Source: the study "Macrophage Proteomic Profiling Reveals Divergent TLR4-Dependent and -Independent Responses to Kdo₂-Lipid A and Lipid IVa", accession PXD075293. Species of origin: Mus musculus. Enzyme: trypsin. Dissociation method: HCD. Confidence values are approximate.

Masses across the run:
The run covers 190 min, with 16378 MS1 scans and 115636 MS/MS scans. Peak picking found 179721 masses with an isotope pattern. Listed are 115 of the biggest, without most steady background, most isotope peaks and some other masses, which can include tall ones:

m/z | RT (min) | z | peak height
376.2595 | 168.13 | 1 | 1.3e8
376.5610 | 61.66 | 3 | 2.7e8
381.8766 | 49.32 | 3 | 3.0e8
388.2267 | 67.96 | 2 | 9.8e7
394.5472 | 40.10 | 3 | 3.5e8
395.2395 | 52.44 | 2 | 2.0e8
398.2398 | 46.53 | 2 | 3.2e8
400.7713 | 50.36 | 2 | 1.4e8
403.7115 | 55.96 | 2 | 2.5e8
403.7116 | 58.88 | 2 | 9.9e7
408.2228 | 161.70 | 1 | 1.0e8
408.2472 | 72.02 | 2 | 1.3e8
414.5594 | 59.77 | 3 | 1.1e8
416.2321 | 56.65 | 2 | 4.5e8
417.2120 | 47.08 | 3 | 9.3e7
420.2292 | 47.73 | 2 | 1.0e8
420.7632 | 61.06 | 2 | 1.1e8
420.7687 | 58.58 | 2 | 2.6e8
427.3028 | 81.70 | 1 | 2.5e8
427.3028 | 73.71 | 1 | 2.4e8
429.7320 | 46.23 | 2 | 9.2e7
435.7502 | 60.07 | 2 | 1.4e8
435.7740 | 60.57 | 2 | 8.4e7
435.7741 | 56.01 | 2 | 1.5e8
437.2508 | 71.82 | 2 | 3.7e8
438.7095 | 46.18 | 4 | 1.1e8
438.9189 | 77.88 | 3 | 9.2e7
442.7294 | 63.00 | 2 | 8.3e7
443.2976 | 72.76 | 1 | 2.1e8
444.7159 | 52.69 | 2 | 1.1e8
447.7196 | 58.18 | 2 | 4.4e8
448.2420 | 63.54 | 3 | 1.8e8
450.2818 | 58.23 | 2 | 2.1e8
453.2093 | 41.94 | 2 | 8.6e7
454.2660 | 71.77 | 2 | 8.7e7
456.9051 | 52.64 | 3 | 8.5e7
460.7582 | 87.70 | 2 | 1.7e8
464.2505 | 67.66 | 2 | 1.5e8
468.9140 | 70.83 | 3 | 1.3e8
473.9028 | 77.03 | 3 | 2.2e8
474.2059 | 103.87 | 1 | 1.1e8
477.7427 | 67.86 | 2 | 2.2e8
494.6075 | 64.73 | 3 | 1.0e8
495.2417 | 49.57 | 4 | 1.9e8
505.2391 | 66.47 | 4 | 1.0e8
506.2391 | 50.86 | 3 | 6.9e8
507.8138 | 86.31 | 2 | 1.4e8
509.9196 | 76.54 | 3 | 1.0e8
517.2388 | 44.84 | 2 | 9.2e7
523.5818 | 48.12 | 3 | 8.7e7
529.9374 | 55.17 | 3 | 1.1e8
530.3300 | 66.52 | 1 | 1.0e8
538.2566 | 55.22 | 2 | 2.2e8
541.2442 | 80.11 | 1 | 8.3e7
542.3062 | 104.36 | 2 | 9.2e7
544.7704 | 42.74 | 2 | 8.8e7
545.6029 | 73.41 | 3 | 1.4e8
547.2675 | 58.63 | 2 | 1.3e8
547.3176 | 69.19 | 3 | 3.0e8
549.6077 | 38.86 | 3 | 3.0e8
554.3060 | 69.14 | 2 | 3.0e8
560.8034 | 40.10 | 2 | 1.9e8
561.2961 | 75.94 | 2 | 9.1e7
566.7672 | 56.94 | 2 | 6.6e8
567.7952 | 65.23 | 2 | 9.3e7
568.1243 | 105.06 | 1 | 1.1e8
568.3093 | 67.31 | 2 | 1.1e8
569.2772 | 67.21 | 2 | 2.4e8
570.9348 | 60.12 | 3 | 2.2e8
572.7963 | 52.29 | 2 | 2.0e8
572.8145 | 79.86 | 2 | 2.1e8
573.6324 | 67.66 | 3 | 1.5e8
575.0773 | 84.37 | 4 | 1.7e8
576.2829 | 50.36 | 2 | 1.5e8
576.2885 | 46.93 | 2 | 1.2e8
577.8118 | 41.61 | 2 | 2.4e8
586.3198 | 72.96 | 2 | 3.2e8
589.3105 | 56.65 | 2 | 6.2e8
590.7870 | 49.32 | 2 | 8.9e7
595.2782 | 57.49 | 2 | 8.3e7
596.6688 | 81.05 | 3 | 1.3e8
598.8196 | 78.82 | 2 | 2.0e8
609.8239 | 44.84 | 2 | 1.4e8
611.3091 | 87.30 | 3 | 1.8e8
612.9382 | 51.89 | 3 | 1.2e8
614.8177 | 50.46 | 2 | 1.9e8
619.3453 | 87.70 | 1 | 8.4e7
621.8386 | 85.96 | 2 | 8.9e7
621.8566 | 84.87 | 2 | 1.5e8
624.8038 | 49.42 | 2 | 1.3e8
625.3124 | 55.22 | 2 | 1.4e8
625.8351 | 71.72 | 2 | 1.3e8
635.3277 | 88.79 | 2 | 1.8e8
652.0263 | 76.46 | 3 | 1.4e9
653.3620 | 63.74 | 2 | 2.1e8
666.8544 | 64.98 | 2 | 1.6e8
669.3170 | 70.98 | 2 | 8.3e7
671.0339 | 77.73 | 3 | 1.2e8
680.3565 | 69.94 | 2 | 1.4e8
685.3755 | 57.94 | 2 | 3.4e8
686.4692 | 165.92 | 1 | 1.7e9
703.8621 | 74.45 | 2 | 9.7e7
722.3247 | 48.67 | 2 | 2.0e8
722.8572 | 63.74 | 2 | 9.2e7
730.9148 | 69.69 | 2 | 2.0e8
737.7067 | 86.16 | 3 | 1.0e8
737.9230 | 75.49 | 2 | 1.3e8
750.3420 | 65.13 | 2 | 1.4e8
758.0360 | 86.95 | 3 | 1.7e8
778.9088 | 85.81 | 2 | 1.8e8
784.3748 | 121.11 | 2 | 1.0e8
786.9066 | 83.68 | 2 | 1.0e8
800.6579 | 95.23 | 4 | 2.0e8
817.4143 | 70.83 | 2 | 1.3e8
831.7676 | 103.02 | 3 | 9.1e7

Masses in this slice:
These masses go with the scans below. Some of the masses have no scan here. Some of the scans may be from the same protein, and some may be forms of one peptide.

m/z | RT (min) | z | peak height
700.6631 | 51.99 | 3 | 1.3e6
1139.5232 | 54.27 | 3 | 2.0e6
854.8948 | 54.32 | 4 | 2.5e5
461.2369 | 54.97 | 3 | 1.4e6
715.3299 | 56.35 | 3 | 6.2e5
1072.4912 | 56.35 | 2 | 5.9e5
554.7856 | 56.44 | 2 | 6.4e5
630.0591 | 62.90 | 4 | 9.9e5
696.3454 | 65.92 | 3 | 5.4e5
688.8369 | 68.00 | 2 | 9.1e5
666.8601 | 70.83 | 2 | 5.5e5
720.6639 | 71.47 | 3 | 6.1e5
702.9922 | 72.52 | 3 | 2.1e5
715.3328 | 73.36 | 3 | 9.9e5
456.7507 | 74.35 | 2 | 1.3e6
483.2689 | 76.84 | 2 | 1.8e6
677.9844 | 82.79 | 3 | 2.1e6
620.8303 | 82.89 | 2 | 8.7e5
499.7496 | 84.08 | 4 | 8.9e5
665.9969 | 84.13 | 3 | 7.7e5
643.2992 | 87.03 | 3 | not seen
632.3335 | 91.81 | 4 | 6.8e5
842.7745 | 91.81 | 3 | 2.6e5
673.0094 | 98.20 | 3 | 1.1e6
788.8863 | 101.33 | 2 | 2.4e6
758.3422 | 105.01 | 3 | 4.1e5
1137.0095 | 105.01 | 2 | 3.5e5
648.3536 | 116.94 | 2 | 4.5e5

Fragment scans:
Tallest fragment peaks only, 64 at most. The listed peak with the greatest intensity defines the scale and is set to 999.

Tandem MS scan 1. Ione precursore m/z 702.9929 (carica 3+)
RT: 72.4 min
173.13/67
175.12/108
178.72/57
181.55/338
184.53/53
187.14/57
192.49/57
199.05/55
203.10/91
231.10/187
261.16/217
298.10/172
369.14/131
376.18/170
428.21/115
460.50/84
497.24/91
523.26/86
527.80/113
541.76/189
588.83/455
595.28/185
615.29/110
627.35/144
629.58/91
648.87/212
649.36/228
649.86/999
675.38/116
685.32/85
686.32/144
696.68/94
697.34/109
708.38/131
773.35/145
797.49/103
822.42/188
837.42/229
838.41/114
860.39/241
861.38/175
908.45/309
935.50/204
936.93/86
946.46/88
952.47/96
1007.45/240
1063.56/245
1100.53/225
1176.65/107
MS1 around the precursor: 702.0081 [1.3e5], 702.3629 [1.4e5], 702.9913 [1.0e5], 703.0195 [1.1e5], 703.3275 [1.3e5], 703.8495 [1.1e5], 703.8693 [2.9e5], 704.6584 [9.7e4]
Leading candidate: KGETPPSGTSSAFSSYFN(deam)NK
Chance of being right: 0.85
Alternative assignments: KGETPPSGTSSAFSSYFNN(deam)K (0.05)
These differ only in where the modification sits.
Source protein: Disabled homolog 2 (Dab2, P98078)
Explained peaks, assuming the first: 261.16: y2, 376.18: y3, 686.32: y5, 773.35: y6, 860.39: y7, 1007.45: y8, 697.34: b7, 428.21: b9(2+), 1100.53: b12, 837.42: b9-H2O, 541.76: b12-H2O(2+), 615.29: b13-H2O(2+)

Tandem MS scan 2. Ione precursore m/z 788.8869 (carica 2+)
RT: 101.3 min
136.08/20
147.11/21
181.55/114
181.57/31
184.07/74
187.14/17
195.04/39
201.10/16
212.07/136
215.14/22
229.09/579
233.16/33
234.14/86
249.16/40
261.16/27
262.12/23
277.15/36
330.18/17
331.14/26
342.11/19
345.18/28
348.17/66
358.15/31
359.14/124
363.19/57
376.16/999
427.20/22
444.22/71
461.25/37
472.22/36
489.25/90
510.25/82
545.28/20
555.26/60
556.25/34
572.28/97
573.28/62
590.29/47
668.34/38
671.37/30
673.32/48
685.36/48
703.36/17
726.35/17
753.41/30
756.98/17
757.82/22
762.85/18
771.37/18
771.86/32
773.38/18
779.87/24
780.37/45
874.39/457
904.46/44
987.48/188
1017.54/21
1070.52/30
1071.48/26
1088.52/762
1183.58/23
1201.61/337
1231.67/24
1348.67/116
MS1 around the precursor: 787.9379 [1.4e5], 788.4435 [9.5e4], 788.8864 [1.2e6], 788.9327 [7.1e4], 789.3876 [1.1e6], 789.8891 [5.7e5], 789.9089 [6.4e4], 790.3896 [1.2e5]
Leading candidate: NNFITISNYFESK
Chance of being right: 0.99
Source protein: Interferon-activable protein 211 (Ifi211, P0DOV1) (or a close relative)
Explained peaks: 147.11: y1, 234.14: y2, 363.19: y3, 510.25: y4, 673.32: y5, 874.39: y7, 987.48: y8, 1088.52: y9, 1201.61: y10, 1348.67: y11, 229.09: b2, 376.16: b3, 489.25: b4, 590.29: b5, 904.46: b8, 345.18: y3-H2O, 1070.52: y9-H2O, 1071.48: y9-NH3, 1183.58: y10-H2O, 212.07: b2-NH3, 358.15: b3-H2O, 359.14: b3-NH3, 472.22: b4-NH3, 572.28: b5-H2O, 685.36: b6-H2O, 773.38: b7-NH3, 201.10: a2, 348.17: a3, 461.25: a4, 779.87: precursor-H2O(2+), 780.37: precursor-NH3(2+), 187.14: int IT-CO, 215.14: int IT, 233.16: int FI-CO, 261.16: int FI, 262.12: int NF, 136.08: Y immonium

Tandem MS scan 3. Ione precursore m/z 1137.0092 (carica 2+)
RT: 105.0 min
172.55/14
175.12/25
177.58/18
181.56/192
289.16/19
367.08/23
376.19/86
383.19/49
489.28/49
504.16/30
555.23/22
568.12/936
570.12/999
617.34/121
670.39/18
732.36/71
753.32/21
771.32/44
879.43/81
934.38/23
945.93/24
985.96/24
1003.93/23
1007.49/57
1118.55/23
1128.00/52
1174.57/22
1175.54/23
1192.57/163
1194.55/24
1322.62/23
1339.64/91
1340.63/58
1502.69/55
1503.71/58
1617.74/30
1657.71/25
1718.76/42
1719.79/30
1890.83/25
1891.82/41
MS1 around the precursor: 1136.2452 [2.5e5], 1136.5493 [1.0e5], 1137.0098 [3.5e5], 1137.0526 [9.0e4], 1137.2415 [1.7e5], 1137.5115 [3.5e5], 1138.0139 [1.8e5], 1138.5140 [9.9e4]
Leading candidate: GPLN(deam)GDTDYFGQQFDQLSNR
Chance of being right: 0.95
Source protein: Disabled homolog 2 (Dab2, P98078)
Explained peaks: 175.12: y1, 289.16: y2, 376.19: y3, 489.28: y4, 617.34: y5, 732.36: y6, 879.43: y7, 1007.49: y8, 1192.57: y10, 1339.64: y11, 1502.69: y12, 1617.74: y13, 1718.76: y14, 1890.83: y16, 945.93: y16(2+), 383.19: b4, 771.32: b8, 934.38: b9, 1174.57: y10-H2O, 1175.54: y10-NH3, 1322.62: y11-NH3, 1128.00: precursor-H2O(2+)

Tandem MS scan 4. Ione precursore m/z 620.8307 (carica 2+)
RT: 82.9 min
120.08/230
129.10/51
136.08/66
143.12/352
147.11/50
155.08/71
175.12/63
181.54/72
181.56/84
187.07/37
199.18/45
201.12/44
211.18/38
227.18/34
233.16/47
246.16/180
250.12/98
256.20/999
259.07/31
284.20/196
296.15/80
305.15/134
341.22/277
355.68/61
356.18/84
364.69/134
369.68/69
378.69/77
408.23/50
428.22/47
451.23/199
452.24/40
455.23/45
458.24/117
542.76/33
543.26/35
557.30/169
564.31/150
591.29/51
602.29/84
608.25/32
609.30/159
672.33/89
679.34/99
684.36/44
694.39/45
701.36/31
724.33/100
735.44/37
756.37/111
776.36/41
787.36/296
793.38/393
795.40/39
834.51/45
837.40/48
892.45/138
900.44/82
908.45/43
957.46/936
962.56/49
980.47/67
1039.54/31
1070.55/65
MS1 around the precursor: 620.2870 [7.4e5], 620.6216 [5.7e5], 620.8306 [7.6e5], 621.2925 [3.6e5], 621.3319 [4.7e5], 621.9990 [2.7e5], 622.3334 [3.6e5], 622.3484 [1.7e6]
Leading candidate: (cam)-LIGIDDVPDAR
Chance of being right: 0.85
Source protein: Disabled homolog 2 (Dab2, P98078)
Explained peaks: 175.12: y1, 246.16: y2, 458.24: y4, 557.30: y5, 672.33: y6, 787.36: y7, 900.44: y8, 957.46: y9, 1070.55: y10, 284.20: b2, 341.22: b3, 684.36: b6, 143.12: a1, 256.20: a2, 187.07: int DA

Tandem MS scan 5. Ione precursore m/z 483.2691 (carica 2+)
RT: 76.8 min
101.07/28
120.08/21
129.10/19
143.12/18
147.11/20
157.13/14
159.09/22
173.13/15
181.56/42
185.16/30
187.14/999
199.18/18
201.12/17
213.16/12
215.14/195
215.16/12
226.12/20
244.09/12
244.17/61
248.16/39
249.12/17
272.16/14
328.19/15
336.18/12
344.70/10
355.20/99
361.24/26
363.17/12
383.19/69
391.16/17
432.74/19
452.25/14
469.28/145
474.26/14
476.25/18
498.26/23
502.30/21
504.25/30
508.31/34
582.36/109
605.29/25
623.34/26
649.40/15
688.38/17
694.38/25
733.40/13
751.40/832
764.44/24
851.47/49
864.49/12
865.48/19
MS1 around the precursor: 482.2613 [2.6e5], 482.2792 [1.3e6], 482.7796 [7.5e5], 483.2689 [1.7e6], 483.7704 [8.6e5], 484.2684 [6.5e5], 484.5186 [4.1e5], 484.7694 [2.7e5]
Leading candidate: TIGADFLTK
Chance of being right: 0.99
Source protein: Ras-related protein Rab-7a (Rab7a, P51150)
Explained peaks: 147.11: y1, 248.16: y2, 361.24: y3, 508.31: y4, 623.34: y5, 694.38: y6, 751.40: y7, 864.49: y8, 432.74: y8(2+), 215.14: b2, 272.16: b3, 605.29: b6, 129.10: y1-H2O, 733.40: y7-H2O, 187.14: a2, 244.17: a3, 474.26: precursor-H2O(2+), 244.09: int GAD, 391.16: int GADF, 120.08: F immonium

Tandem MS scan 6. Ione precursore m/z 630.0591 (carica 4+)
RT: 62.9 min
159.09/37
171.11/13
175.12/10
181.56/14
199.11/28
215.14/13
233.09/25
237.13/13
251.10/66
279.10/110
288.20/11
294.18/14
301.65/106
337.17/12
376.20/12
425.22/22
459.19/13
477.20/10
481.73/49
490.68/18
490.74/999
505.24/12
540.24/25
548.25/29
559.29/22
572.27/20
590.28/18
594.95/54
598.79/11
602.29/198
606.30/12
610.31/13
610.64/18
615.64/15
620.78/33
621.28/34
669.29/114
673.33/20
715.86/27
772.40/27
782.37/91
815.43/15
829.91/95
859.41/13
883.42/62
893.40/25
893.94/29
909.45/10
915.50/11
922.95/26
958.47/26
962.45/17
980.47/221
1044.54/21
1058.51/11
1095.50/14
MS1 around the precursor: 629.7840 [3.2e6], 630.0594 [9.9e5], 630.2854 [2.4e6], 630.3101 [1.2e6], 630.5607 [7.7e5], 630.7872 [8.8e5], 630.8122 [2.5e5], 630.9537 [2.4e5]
Leading candidate: VHELKEHN(deam)GQVTGIDWAPESNR
Chance of being right: 0.85
Source protein: Actin-related protein 2/3 complex subunit 1B (Arpc1b, Q9WV32)
Explained peaks: 175.12: y1, 376.20: y3, 505.24: y4, 602.29: y5, 301.65: y5(2+), 673.33: y6, 337.17: y6(2+), 859.41: y7, 237.13: b2, 715.86: b13(2+), 772.40: b14(2+), 829.91: b15(2+), 922.95: b16(2+), 615.64: b16(3+), 958.47: b17(2+), 159.09: W immonium

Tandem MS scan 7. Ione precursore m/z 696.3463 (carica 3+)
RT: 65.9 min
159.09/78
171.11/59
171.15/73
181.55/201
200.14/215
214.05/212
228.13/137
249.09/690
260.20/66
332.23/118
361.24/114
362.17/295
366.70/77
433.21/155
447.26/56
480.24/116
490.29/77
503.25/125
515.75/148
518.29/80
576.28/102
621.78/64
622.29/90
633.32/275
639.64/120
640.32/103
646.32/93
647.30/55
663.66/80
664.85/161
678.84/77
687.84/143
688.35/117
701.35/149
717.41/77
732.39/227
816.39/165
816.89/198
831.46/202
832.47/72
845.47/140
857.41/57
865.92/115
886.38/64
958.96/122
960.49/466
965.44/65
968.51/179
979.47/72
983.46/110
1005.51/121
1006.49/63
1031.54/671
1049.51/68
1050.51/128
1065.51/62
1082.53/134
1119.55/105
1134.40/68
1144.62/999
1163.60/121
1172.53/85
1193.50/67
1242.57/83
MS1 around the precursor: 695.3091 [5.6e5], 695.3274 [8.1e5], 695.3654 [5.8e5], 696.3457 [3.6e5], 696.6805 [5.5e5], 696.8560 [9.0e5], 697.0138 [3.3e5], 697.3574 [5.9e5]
Leading candidate: VAWVSHDSTVC(cam)LVDADK(cam)K
Chance of being right: 0.65
Alternative assignments: VAWVSHDSTVC(cam)LVDADKK(cam) (0.05)
These differ only in where the modification sits.
Source protein: Actin-related protein 2/3 complex subunit 1B (Arpc1b, Q9WV32), if the peptide is right
Explained peaks, assuming the first: 332.23: y2, 447.26: y3, 518.29: y4, 633.32: y5, 732.39: y6, 366.70: y6(2+), 845.47: y7, 1005.51: y8, 503.25: y8(2+), 816.39: y14(2+), 865.92: y15(2+), 958.96: y16(2+), 639.64: y16(3+), 171.11: b2, 983.46: b9, 1082.53: b10, 1242.57: b11, 621.78: b11(2+), 857.41: y15-NH3(2+), 965.44: b9-H2O, 159.09: W immonium, 816.89: y14(2+) M+1

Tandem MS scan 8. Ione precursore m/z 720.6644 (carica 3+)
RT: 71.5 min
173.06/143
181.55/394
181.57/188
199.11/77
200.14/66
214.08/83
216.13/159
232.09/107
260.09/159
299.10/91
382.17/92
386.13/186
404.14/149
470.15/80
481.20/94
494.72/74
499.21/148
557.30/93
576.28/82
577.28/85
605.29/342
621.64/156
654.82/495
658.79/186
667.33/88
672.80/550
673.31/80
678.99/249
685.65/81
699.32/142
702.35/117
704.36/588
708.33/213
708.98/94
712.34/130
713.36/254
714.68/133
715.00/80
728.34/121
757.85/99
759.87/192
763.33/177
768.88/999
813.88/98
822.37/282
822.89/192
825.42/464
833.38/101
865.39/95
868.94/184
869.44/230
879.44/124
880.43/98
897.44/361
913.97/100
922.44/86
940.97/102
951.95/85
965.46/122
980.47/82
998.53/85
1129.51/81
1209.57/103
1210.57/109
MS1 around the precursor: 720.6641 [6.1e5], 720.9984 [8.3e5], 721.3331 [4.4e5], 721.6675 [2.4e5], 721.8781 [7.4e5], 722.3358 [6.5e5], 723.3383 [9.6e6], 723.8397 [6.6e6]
Leading candidate: DGSGSIEVVGSGQW(ox)HNINC(cam)K
Chance of being right: 0.25
Alternative assignments: DGSGSIEVVGSGQWH(ox)NINC(cam)K (0.10)
These differ only in where the modification sits.
Source protein: Interferon-activable protein 211 (Ifi211, P0DOV1) (or a close relative), if the peptide is right
Explained peaks, assuming the first: 658.79: y11(2+), 708.33: y12(2+), 757.85: y13(2+), 922.44: y16(2+), 173.06: b2, 260.09: b3, 404.14: b5, 699.32: y12-H2O(2+), 299.10: b4-H2O, 386.13: b5-H2O, 499.21: b6-H2O, 232.09: a3

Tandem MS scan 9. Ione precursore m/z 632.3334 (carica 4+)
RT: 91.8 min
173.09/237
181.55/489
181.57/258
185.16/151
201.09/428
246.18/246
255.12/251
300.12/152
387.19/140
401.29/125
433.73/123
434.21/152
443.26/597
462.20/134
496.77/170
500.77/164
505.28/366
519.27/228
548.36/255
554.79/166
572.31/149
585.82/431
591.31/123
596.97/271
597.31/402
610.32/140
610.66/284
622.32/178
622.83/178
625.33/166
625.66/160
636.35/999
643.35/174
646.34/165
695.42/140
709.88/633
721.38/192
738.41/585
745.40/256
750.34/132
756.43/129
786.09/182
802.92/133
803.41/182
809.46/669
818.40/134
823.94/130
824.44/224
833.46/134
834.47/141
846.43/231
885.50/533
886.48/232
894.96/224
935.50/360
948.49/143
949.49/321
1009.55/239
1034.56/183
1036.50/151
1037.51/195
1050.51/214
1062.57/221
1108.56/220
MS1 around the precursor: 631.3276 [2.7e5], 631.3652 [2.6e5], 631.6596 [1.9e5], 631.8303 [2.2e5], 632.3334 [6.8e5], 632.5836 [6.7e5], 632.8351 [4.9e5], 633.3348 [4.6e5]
Leading candidate: NGPLKDIPSDAFTGLDPLGDKEVK
Chance of being right: 0.90
Source protein: Disabled homolog 2 (Dab2, P98078)
Explained peaks: 246.18: y2, 885.50: y8, 443.26: y8(2+), 500.77: y9(2+), 585.82: y11(2+), 636.35: y12(2+), 709.88: y13(2+), 745.40: y14(2+), 802.92: y15(2+), 846.43: y16(2+), 894.96: y17(2+), 596.97: y17(3+), 625.33: b6, 738.41: b7, 1037.51: b10, 519.27: b10(2+), 1108.56: b11, 554.79: b11(2+), 721.38: b7-NH3, 300.12: int PSD, 387.19: int TGLD, 597.31: y17(3+) M+1, 803.41: y15(2+) M+1

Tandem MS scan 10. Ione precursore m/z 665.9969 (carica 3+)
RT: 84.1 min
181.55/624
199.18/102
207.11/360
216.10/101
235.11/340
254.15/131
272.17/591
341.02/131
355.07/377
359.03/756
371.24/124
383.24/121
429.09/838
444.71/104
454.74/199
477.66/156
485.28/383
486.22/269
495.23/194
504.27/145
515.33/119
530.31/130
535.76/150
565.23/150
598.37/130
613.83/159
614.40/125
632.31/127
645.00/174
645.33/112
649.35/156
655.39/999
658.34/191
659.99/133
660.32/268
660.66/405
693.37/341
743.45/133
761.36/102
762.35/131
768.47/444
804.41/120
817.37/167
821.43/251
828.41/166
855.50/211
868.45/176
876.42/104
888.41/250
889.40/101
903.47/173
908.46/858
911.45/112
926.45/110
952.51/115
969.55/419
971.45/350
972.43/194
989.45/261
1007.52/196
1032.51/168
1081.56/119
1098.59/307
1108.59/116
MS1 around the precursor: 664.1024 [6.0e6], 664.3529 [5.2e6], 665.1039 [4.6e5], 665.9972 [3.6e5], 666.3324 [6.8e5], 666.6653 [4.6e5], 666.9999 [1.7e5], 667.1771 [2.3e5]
Leading candidate: NM(ox)FHATVATVSQYFHVK
Chance of being right: 0.99
Source protein: Interferon-activable protein 211 (Ifi211, P0DOV1) (or a close relative)
Explained peaks: 383.24: y3, 530.31: y4, 693.37: y5, 821.43: y6, 908.46: y7, 454.74: y7(2+), 1007.52: y8, 504.27: y8(2+), 1108.59: y9, 817.37: b7, 888.41: b8, 444.71: b8(2+), 989.45: b9, 495.23: b9(2+), 804.41: y6-NH3, 971.45: b9-H2O, 972.43: b9-NH3, 486.22: b9-H2O(2+), 535.76: b10-H2O(2+), 659.99: precursor-H2O(3+), 660.32: precursor-NH3(3+), 660.66: precursor-NH3(3+) M+1
Likely co-fragmented peptide: SFENSLGINVPR, charge 2, m/z 666.85; its peaks: 235.11: b2, 272.17: y2, 371.24: y3, 485.28: y4, 565.23: b5, 598.37: y5, 655.39: y6, 768.47: y7, 855.50: y8, 969.55: y9, 1098.59: y10

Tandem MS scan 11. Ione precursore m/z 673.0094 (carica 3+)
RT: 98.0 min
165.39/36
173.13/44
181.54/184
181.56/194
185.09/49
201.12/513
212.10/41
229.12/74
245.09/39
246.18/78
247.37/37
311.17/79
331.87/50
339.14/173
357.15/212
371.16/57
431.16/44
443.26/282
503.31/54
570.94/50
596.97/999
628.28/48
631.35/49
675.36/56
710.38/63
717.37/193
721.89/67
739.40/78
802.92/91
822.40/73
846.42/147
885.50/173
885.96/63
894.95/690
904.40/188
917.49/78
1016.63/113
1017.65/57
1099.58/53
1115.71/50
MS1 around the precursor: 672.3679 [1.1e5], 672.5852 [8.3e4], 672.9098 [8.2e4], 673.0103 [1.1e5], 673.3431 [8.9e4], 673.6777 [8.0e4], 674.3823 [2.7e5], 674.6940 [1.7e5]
Relative to scan 9, the neutral mass is about 509.30 Da lighter. Recurring here: scan 9's y2, y8, y8(2+), y15(2+), y16(2+), y17(2+) and y17(3+). Moved by the same mass: that scan's b7 to 229.12 (b2 here).
Leading candidate: DIPSDAFTGLDPLGDKEVK
Chance of being right: 0.90
Source protein: Disabled homolog 2 (Dab2, P98078)
Explained peaks: 246.18: y2, 503.31: y4, 675.36: y6, 885.50: y8, 443.26: y8(2+), 802.92: y15(2+), 846.42: y16(2+), 894.95: y17(2+), 596.97: y17(3+), 229.12: b2, 904.40: b9, 885.96: y17-H2O(2+), 201.12: a2, 185.09: int PS, 371.16: int PSDA

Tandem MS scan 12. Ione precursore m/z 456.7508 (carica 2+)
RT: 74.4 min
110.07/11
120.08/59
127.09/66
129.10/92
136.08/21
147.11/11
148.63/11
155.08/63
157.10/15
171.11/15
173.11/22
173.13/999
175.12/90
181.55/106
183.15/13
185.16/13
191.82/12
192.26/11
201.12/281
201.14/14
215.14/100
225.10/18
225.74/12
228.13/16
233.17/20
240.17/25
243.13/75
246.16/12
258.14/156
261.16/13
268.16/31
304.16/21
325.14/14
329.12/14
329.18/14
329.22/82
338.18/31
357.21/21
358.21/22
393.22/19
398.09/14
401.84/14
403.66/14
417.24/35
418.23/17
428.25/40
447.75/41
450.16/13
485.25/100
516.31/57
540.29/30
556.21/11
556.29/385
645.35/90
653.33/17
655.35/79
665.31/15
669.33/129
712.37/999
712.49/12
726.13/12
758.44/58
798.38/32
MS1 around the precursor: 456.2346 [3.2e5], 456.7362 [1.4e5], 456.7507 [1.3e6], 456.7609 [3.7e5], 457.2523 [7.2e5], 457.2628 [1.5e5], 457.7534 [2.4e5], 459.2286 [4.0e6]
Leading candidate: SLGVAFYR
Chance of being right: 0.99
Source protein: Ras-related protein Rab-7a (Rab7a, P51150)
Explained peaks: 175.12: y1, 338.18: y2, 485.25: y3, 556.29: y4, 655.35: y5, 712.37: y6, 201.12: b2, 258.14: b3, 357.21: b4, 428.25: b5, 173.13: a2, 329.22: a4, 447.75: precursor-H2O(2+), 129.10: int GV-CO, 157.10: int GV, 171.11: int LG, 228.13: int GVA, 120.08: F immonium, 136.08: Y immonium

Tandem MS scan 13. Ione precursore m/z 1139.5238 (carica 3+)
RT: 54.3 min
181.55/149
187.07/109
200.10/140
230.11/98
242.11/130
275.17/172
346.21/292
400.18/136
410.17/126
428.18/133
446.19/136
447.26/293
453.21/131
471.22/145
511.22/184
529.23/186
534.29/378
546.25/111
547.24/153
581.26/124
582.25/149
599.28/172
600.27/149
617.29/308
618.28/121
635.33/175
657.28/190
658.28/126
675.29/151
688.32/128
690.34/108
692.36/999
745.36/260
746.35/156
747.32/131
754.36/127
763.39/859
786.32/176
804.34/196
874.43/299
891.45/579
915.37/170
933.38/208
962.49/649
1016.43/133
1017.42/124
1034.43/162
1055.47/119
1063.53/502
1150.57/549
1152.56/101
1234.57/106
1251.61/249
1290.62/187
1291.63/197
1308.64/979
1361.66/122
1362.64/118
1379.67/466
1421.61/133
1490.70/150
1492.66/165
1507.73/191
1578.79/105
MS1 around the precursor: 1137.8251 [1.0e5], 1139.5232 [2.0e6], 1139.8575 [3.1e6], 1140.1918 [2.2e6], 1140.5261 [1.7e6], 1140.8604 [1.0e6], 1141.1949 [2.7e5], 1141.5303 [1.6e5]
Leading candidate: GETSATQEETSTAQAGTSTAQAGTSTAQAGTSTAQK
Chance of being right: 0.99
Source protein: Interferon-activable protein 211 (Ifi211, P0DOV1)
Explained peaks: 275.17: y2, 346.21: y3, 447.26: y4, 534.29: y5, 635.33: y6, 692.36: y7, 763.39: y8, 891.45: y9, 962.49: y10, 1063.53: y11, 1150.57: y12, 1251.61: y13, 1308.64: y14, 1379.67: y15, 690.34: y15(2+), 1507.73: y16, 754.36: y16(2+), 187.07: b2, 446.19: b5, 547.24: b6, 675.29: b7, 804.34: b8, 933.38: b9, 1034.43: b10, 1421.61: b14, 874.43: y9-NH3, 1290.62: y14-H2O, 1361.66: y15-H2O, 1362.64: y15-NH3, 1490.70: y16-NH3, 745.36: y16-H2O(2+), 428.18: b5-H2O, 529.23: b6-H2O, 657.28: b7-H2O, 658.28: b7-NH3, 786.32: b8-H2O, 915.37: b9-H2O, 1016.43: b10-H2O, 200.10: int AQ, 230.11: int TQ, 1291.63: y14-H2O M+1

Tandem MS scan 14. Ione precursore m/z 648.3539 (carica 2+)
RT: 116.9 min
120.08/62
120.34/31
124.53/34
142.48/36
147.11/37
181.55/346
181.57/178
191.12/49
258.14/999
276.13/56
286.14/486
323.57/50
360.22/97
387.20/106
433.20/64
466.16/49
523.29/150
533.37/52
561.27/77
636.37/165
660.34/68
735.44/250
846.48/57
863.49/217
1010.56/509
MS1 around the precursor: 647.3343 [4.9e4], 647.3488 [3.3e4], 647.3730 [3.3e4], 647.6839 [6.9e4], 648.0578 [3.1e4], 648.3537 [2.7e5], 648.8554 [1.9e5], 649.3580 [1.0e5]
Leading candidate: (cam)-DLFQVIYNVK
Chance of being right: 0.60
Alternative assignments: D(cam)LFQVIYNVK (0.10)
These differ only in where the modification sits.
Source protein: Disabled homolog 2 (Dab2, P98078), if the peptide is right
Explained peaks, assuming the first: 147.11: y1, 360.22: y3, 523.29: y4, 636.37: y5, 735.44: y6, 863.49: y7, 1010.56: y8, 286.14: b2, 433.20: b3, 561.27: b4, 660.34: b5, 846.48: y7-NH3, 258.14: a2, 276.13: int FQ, 120.08: F immonium

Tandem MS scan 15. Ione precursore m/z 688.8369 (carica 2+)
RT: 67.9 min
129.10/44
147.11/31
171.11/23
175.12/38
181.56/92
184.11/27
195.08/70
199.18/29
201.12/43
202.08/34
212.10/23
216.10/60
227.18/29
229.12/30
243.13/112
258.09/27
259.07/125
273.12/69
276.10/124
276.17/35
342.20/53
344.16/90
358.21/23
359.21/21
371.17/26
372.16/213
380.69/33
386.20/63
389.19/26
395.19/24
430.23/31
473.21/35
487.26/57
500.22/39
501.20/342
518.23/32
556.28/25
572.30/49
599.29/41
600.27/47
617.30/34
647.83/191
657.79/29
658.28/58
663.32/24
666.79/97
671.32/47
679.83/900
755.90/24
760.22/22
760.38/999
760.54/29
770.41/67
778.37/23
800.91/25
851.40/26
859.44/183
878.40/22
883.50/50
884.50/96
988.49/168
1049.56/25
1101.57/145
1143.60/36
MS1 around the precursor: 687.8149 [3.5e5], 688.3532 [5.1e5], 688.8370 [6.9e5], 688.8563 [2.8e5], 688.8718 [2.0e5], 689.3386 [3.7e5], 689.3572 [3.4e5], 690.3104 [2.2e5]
Leading candidate: QM(ox)IEVPNC(cam)ITR
Chance of being right: 0.99
Source protein: Interferon-activable protein 211 (Ifi211, P0DOV1) (or a close relative)
Explained peaks: 175.12: y1, 276.17: y2, 663.32: y5, 760.38: y6, 380.69: y6(2+), 859.44: y7, 988.49: y8, 1101.57: y9, 276.10: b2, 389.19: b3, 518.23: b4, 617.30: b5, 212.10: b2-CH4SO, 258.09: b2-H2O, 259.07: b2-NH3, 371.17: b3-H2O, 372.16: b3-NH3, 500.22: b4-H2O, 501.20: b4-NH3, 599.29: b5-H2O, 600.27: b5-NH3, 679.83: precursor-H2O(2+), 201.12: int EV-CO, 229.12: int EV, 243.13: int IE, 342.20: int IEV

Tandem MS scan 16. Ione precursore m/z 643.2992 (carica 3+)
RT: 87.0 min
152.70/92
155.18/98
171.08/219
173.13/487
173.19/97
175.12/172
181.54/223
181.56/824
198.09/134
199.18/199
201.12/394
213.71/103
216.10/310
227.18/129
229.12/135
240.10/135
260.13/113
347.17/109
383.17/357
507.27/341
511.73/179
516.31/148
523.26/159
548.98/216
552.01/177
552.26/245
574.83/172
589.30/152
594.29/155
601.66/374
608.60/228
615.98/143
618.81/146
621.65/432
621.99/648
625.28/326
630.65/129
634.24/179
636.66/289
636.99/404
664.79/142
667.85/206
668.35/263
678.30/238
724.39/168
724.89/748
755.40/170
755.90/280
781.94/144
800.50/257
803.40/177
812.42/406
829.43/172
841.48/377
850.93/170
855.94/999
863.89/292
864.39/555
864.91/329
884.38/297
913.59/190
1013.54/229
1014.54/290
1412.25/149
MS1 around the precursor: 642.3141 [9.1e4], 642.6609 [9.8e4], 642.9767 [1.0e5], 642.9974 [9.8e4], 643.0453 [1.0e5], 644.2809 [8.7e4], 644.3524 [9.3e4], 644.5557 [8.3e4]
Leading candidate: no peptide assigned

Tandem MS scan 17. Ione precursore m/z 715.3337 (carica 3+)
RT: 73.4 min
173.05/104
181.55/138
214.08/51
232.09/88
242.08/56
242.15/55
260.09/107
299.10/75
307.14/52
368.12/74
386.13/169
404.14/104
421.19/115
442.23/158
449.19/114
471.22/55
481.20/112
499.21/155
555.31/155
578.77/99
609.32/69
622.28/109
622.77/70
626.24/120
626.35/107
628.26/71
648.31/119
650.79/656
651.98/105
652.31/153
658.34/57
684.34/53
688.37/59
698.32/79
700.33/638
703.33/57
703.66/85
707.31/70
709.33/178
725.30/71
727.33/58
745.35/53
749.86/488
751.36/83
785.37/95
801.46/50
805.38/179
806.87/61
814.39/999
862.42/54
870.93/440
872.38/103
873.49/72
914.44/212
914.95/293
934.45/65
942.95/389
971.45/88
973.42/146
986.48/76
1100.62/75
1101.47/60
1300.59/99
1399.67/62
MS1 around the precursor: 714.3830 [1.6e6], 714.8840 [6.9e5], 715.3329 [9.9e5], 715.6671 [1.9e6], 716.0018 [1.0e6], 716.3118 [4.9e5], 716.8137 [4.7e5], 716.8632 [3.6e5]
Leading candidate: DGSGSIEVVGSGQWHNINC(cam)K
Chance of being right: 0.99
Source protein: Interferon-activable protein 211 (Ifi211, P0DOV1) (or a close relative)
Explained peaks: 307.14: y2, 421.19: y3, 648.31: y5, 785.37: y6, 971.45: y7, 578.77: y9(2+), 622.28: y10(2+), 1300.59: y11, 650.79: y11(2+), 1399.67: y12, 700.33: y12(2+), 749.86: y13(2+), 814.39: y14(2+), 870.93: y15(2+), 914.44: y16(2+), 942.95: y17(2+), 986.48: y18(2+), 173.05: b2, 260.09: b3, 404.14: b5, 745.35: b8, 805.38: y14-H2O(2+), 934.45: y17-NH3(2+), 242.08: b3-H2O, 299.10: b4-H2O, 386.13: b5-H2O, 499.21: b6-H2O, 628.26: b7-H2O, 727.33: b8-H2O, 232.09: a3, 709.33: precursor-H2O(3+), 914.95: y16(2+) M+1

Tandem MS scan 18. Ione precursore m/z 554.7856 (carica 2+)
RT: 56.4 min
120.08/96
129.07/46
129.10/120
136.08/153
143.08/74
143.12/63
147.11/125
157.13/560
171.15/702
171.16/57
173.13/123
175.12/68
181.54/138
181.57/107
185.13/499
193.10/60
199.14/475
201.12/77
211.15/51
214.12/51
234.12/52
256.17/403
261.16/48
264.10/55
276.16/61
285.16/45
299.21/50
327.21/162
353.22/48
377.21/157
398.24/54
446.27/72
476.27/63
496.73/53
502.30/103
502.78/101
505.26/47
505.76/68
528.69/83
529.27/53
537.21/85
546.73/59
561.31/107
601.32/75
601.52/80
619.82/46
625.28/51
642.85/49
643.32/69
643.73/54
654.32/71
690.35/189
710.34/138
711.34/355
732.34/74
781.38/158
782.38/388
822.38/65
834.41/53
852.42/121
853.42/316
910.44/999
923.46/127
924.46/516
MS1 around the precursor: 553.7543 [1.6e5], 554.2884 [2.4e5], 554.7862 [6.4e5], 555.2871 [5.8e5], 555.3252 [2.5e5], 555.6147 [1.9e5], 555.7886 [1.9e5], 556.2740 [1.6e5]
Leading candidate: VVGYEDGTIR
Chance of being right: 0.98
Source protein: Angio-associated migratory cell protein (Aamp, J3QN89)
Explained peaks: 175.12: y1, 446.27: y4, 561.31: y5, 690.35: y6, 853.42: y7, 910.44: y8, 505.26: y9(2+), 199.14: b2, 256.17: b3, 496.73: y9-NH3(2+), 171.15: a2, 136.08: Y immonium

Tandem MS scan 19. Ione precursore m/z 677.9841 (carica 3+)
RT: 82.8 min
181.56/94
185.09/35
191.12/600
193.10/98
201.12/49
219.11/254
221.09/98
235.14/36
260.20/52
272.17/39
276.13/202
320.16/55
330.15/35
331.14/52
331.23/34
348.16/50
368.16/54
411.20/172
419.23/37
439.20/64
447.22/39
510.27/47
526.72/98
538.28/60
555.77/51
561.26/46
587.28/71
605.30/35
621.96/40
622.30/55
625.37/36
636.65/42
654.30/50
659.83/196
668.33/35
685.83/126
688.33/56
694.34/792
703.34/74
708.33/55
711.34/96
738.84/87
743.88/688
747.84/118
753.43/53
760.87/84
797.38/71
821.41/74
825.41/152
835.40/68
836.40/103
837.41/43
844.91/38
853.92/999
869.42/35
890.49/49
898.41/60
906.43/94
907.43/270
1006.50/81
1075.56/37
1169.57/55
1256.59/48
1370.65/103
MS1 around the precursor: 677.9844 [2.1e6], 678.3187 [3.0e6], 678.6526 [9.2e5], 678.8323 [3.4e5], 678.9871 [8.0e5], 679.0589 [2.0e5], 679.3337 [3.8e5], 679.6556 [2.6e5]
Leading candidate: no peptide assigned

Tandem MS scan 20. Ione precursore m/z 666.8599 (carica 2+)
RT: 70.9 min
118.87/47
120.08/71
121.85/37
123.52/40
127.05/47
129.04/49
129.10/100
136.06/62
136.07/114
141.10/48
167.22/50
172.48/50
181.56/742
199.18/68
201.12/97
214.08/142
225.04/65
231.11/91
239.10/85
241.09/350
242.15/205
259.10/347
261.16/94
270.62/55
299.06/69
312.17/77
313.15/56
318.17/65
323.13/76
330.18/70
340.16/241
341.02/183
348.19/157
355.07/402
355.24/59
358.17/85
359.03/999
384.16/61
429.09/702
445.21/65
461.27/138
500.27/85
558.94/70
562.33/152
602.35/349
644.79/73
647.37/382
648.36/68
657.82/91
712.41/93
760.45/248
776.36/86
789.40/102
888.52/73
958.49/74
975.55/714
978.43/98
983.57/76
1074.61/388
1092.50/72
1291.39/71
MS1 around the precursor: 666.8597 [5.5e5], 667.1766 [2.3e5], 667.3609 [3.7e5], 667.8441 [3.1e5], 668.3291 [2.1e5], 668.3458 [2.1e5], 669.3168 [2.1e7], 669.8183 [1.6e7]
Leading candidate: (cam)-NSVSQISVLSGGK
Chance of being right: 0.65
Source protein: Actin-related protein 2/3 complex subunit 1B (Arpc1b, Q9WV32), if the peptide is right
Explained peaks: 261.16: y3, 348.19: y4, 461.27: y5, 647.37: y7, 760.45: y8, 888.52: y9, 975.55: y10, 1074.61: y11, 259.10: b2, 358.17: b3, 445.21: b4, 129.10: y1-H2O, 241.09: b2-H2O, 340.16: b3-H2O, 231.11: a2, 330.18: a3

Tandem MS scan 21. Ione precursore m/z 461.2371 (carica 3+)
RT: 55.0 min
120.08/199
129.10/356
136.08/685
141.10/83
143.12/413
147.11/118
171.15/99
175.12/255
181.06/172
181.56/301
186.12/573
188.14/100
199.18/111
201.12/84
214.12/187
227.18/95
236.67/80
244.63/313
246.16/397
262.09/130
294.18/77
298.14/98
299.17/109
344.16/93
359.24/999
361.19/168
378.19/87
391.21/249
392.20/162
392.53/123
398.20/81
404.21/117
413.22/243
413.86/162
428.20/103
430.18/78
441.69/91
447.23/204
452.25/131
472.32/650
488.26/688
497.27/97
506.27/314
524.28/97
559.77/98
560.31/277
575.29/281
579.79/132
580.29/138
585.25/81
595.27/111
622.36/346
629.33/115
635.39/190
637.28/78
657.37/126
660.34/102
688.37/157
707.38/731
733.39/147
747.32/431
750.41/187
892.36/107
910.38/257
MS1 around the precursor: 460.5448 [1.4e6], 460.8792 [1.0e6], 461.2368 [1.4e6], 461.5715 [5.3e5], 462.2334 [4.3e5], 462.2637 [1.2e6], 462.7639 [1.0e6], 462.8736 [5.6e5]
Leading candidate: GSEKTDEYLLAR
Chance of being right: 0.90
Source protein: Disabled homolog 2 (Dab2, P98078)
Explained peaks: 175.12: y1, 246.16: y2, 359.24: y3, 472.32: y4, 236.67: y4(2+), 635.39: y5, 747.32: b7, 910.38: b8, 892.36: b8-H2O, 559.77: b10-H2O(2+), 136.08: Y immonium

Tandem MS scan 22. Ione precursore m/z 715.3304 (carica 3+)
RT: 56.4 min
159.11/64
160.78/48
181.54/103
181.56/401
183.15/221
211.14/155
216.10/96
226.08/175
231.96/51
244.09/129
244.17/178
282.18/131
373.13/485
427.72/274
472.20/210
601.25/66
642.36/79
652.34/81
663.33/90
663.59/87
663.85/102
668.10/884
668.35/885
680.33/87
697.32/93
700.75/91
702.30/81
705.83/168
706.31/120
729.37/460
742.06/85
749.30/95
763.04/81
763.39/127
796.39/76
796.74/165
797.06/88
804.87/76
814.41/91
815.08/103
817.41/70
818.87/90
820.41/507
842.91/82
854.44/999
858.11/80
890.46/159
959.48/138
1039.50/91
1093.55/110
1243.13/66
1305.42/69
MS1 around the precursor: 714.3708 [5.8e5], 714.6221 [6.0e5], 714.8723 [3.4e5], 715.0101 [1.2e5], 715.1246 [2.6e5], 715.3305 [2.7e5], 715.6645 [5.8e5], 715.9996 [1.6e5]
Leading candidate: (ac)-SNEVETSTTNGQPDQQAAPK
Chance of being right: 0.90
Source protein: Disabled homolog 2 (Dab2, P98078)
Explained peaks: 244.17: y2, 642.36: y6, 854.44: y8, 427.72: y8(2+), 1039.50: y10, 244.09: b2, 373.13: b3, 472.20: b4, 601.25: b5, 702.30: b6, 226.08: b2-H2O, 216.10: a2

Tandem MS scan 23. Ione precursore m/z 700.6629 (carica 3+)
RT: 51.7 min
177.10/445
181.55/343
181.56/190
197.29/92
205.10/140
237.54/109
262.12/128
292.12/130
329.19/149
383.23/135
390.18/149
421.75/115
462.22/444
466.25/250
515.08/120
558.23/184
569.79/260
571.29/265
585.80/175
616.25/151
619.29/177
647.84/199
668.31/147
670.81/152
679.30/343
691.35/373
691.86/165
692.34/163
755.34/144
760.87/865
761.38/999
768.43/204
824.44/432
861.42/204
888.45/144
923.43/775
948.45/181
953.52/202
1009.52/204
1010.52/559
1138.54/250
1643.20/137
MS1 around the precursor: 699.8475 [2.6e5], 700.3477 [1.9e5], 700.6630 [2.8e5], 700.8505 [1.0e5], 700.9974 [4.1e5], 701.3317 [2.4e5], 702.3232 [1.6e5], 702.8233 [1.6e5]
Leading candidate: GFSSSNPSVVSQPASSDPH(cam)R
Chance of being right: 0.70
Source protein: Disabled homolog 2 (Dab2, P98078), if the peptide is right
Explained peaks: 466.25: y3, 668.31: y5, 755.34: y6, 923.43: y8, 462.22: y8(2+), 1138.54: y10, 619.29: y11(2+), 760.87: y14(2+), 861.42: y16(2+), 948.45: y18(2+), 205.10: b2, 292.12: b3, 177.10: a2, 383.23: int PSVV, 761.38: y14(2+) M+1

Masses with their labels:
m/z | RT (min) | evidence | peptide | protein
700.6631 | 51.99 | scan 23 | GFSSSNPSVVSQPASSDPH(cam)R (uncertain) | Dab2, if the peptide is right
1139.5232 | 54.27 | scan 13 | GETSATQEETSTAQAGTSTAQAGTSTAQAGTSTAQK | Ifi211
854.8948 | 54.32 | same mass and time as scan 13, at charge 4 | GETSATQEETSTAQAGTSTAQAGTSTAQAGTSTAQK | Ifi211
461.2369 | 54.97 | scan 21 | GSEKTDEYLLAR | Dab2
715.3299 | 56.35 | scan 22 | (ac)-SNEVETSTTNGQPDQQAAPK | Dab2
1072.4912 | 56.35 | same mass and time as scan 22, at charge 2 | (ac)-SNEVETSTTNGQPDQQAAPK | Dab2
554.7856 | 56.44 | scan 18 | VVGYEDGTIR | Aamp
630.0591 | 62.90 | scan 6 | VHELKEHN(deam)GQVTGIDWAPESNR | Arpc1b
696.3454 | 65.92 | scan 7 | VAWVSHDSTVC(cam)LVDADK(cam)K (uncertain) | Arpc1b, if the peptide is right
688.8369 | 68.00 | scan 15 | QM(ox)IEVPNC(cam)ITR | Ifi211 (or a close relative)
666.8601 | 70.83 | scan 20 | (cam)-NSVSQISVLSGGK (uncertain) | Arpc1b, if the peptide is right
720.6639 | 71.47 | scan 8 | DGSGSIEVVGSGQW(ox)HNINC(cam)K (only a guess) | Ifi211 (or a close relative), if the peptide is right
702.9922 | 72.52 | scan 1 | KGETPPSGTSSAFSSYFN(deam)NK (site uncertain) | Dab2
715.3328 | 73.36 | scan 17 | DGSGSIEVVGSGQWHNINC(cam)K | Ifi211 (or a close relative)
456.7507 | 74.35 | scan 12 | SLGVAFYR | Rab7a
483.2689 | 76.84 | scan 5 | TIGADFLTK | Rab7a
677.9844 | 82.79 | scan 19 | unknown | -
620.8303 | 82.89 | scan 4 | (cam)-LIGIDDVPDAR | Dab2
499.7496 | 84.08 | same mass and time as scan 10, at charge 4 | NM(ox)FHATVATVSQYFHVK | Ifi211 (or a close relative)
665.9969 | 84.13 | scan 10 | NM(ox)FHATVATVSQYFHVK | Ifi211 (or a close relative)
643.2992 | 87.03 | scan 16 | unknown | -
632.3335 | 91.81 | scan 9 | NGPLKDIPSDAFTGLDPLGDKEVK | Dab2
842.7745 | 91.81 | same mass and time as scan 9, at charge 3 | NGPLKDIPSDAFTGLDPLGDKEVK | Dab2
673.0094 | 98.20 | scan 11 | DIPSDAFTGLDPLGDKEVK | Dab2
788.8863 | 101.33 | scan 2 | NNFITISNYFESK | Ifi211 (or a close relative)
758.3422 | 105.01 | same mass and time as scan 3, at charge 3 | GPLN(deam)GDTDYFGQQFDQLSNR | Dab2
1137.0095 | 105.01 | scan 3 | GPLN(deam)GDTDYFGQQFDQLSNR | Dab2
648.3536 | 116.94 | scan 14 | (cam)-DLFQVIYNVK (uncertain) | Dab2, if the peptide is right

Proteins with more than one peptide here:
- Scans 1, 3, 4, 9, 11, 21 and 22: 7 peptides of Disabled homolog 2 (Dab2, P98078). These scans cover residues 2-21, 31-42, 54-64, 334-353, 624-647 and 668-687 of its 766 residues. Scans 14 and 23 may belong here too.
- Scans 2, 10, 13, 15 and 17: 5 peptides of Interferon-activable protein 211 (Ifi211, P0DOV1). These scans cover residues 120-155, 251-267, 280-292, 310-320 and 362-381 of its 425 residues. 4 of the peptides could also come from a close relative. Scan 8 may belong here too.
- Scans 5 and 12: 2 peptides of Ras-related protein Rab-7a (Rab7a, P51150). These scans cover residues 40-48 and 72-79 of its 207 residues.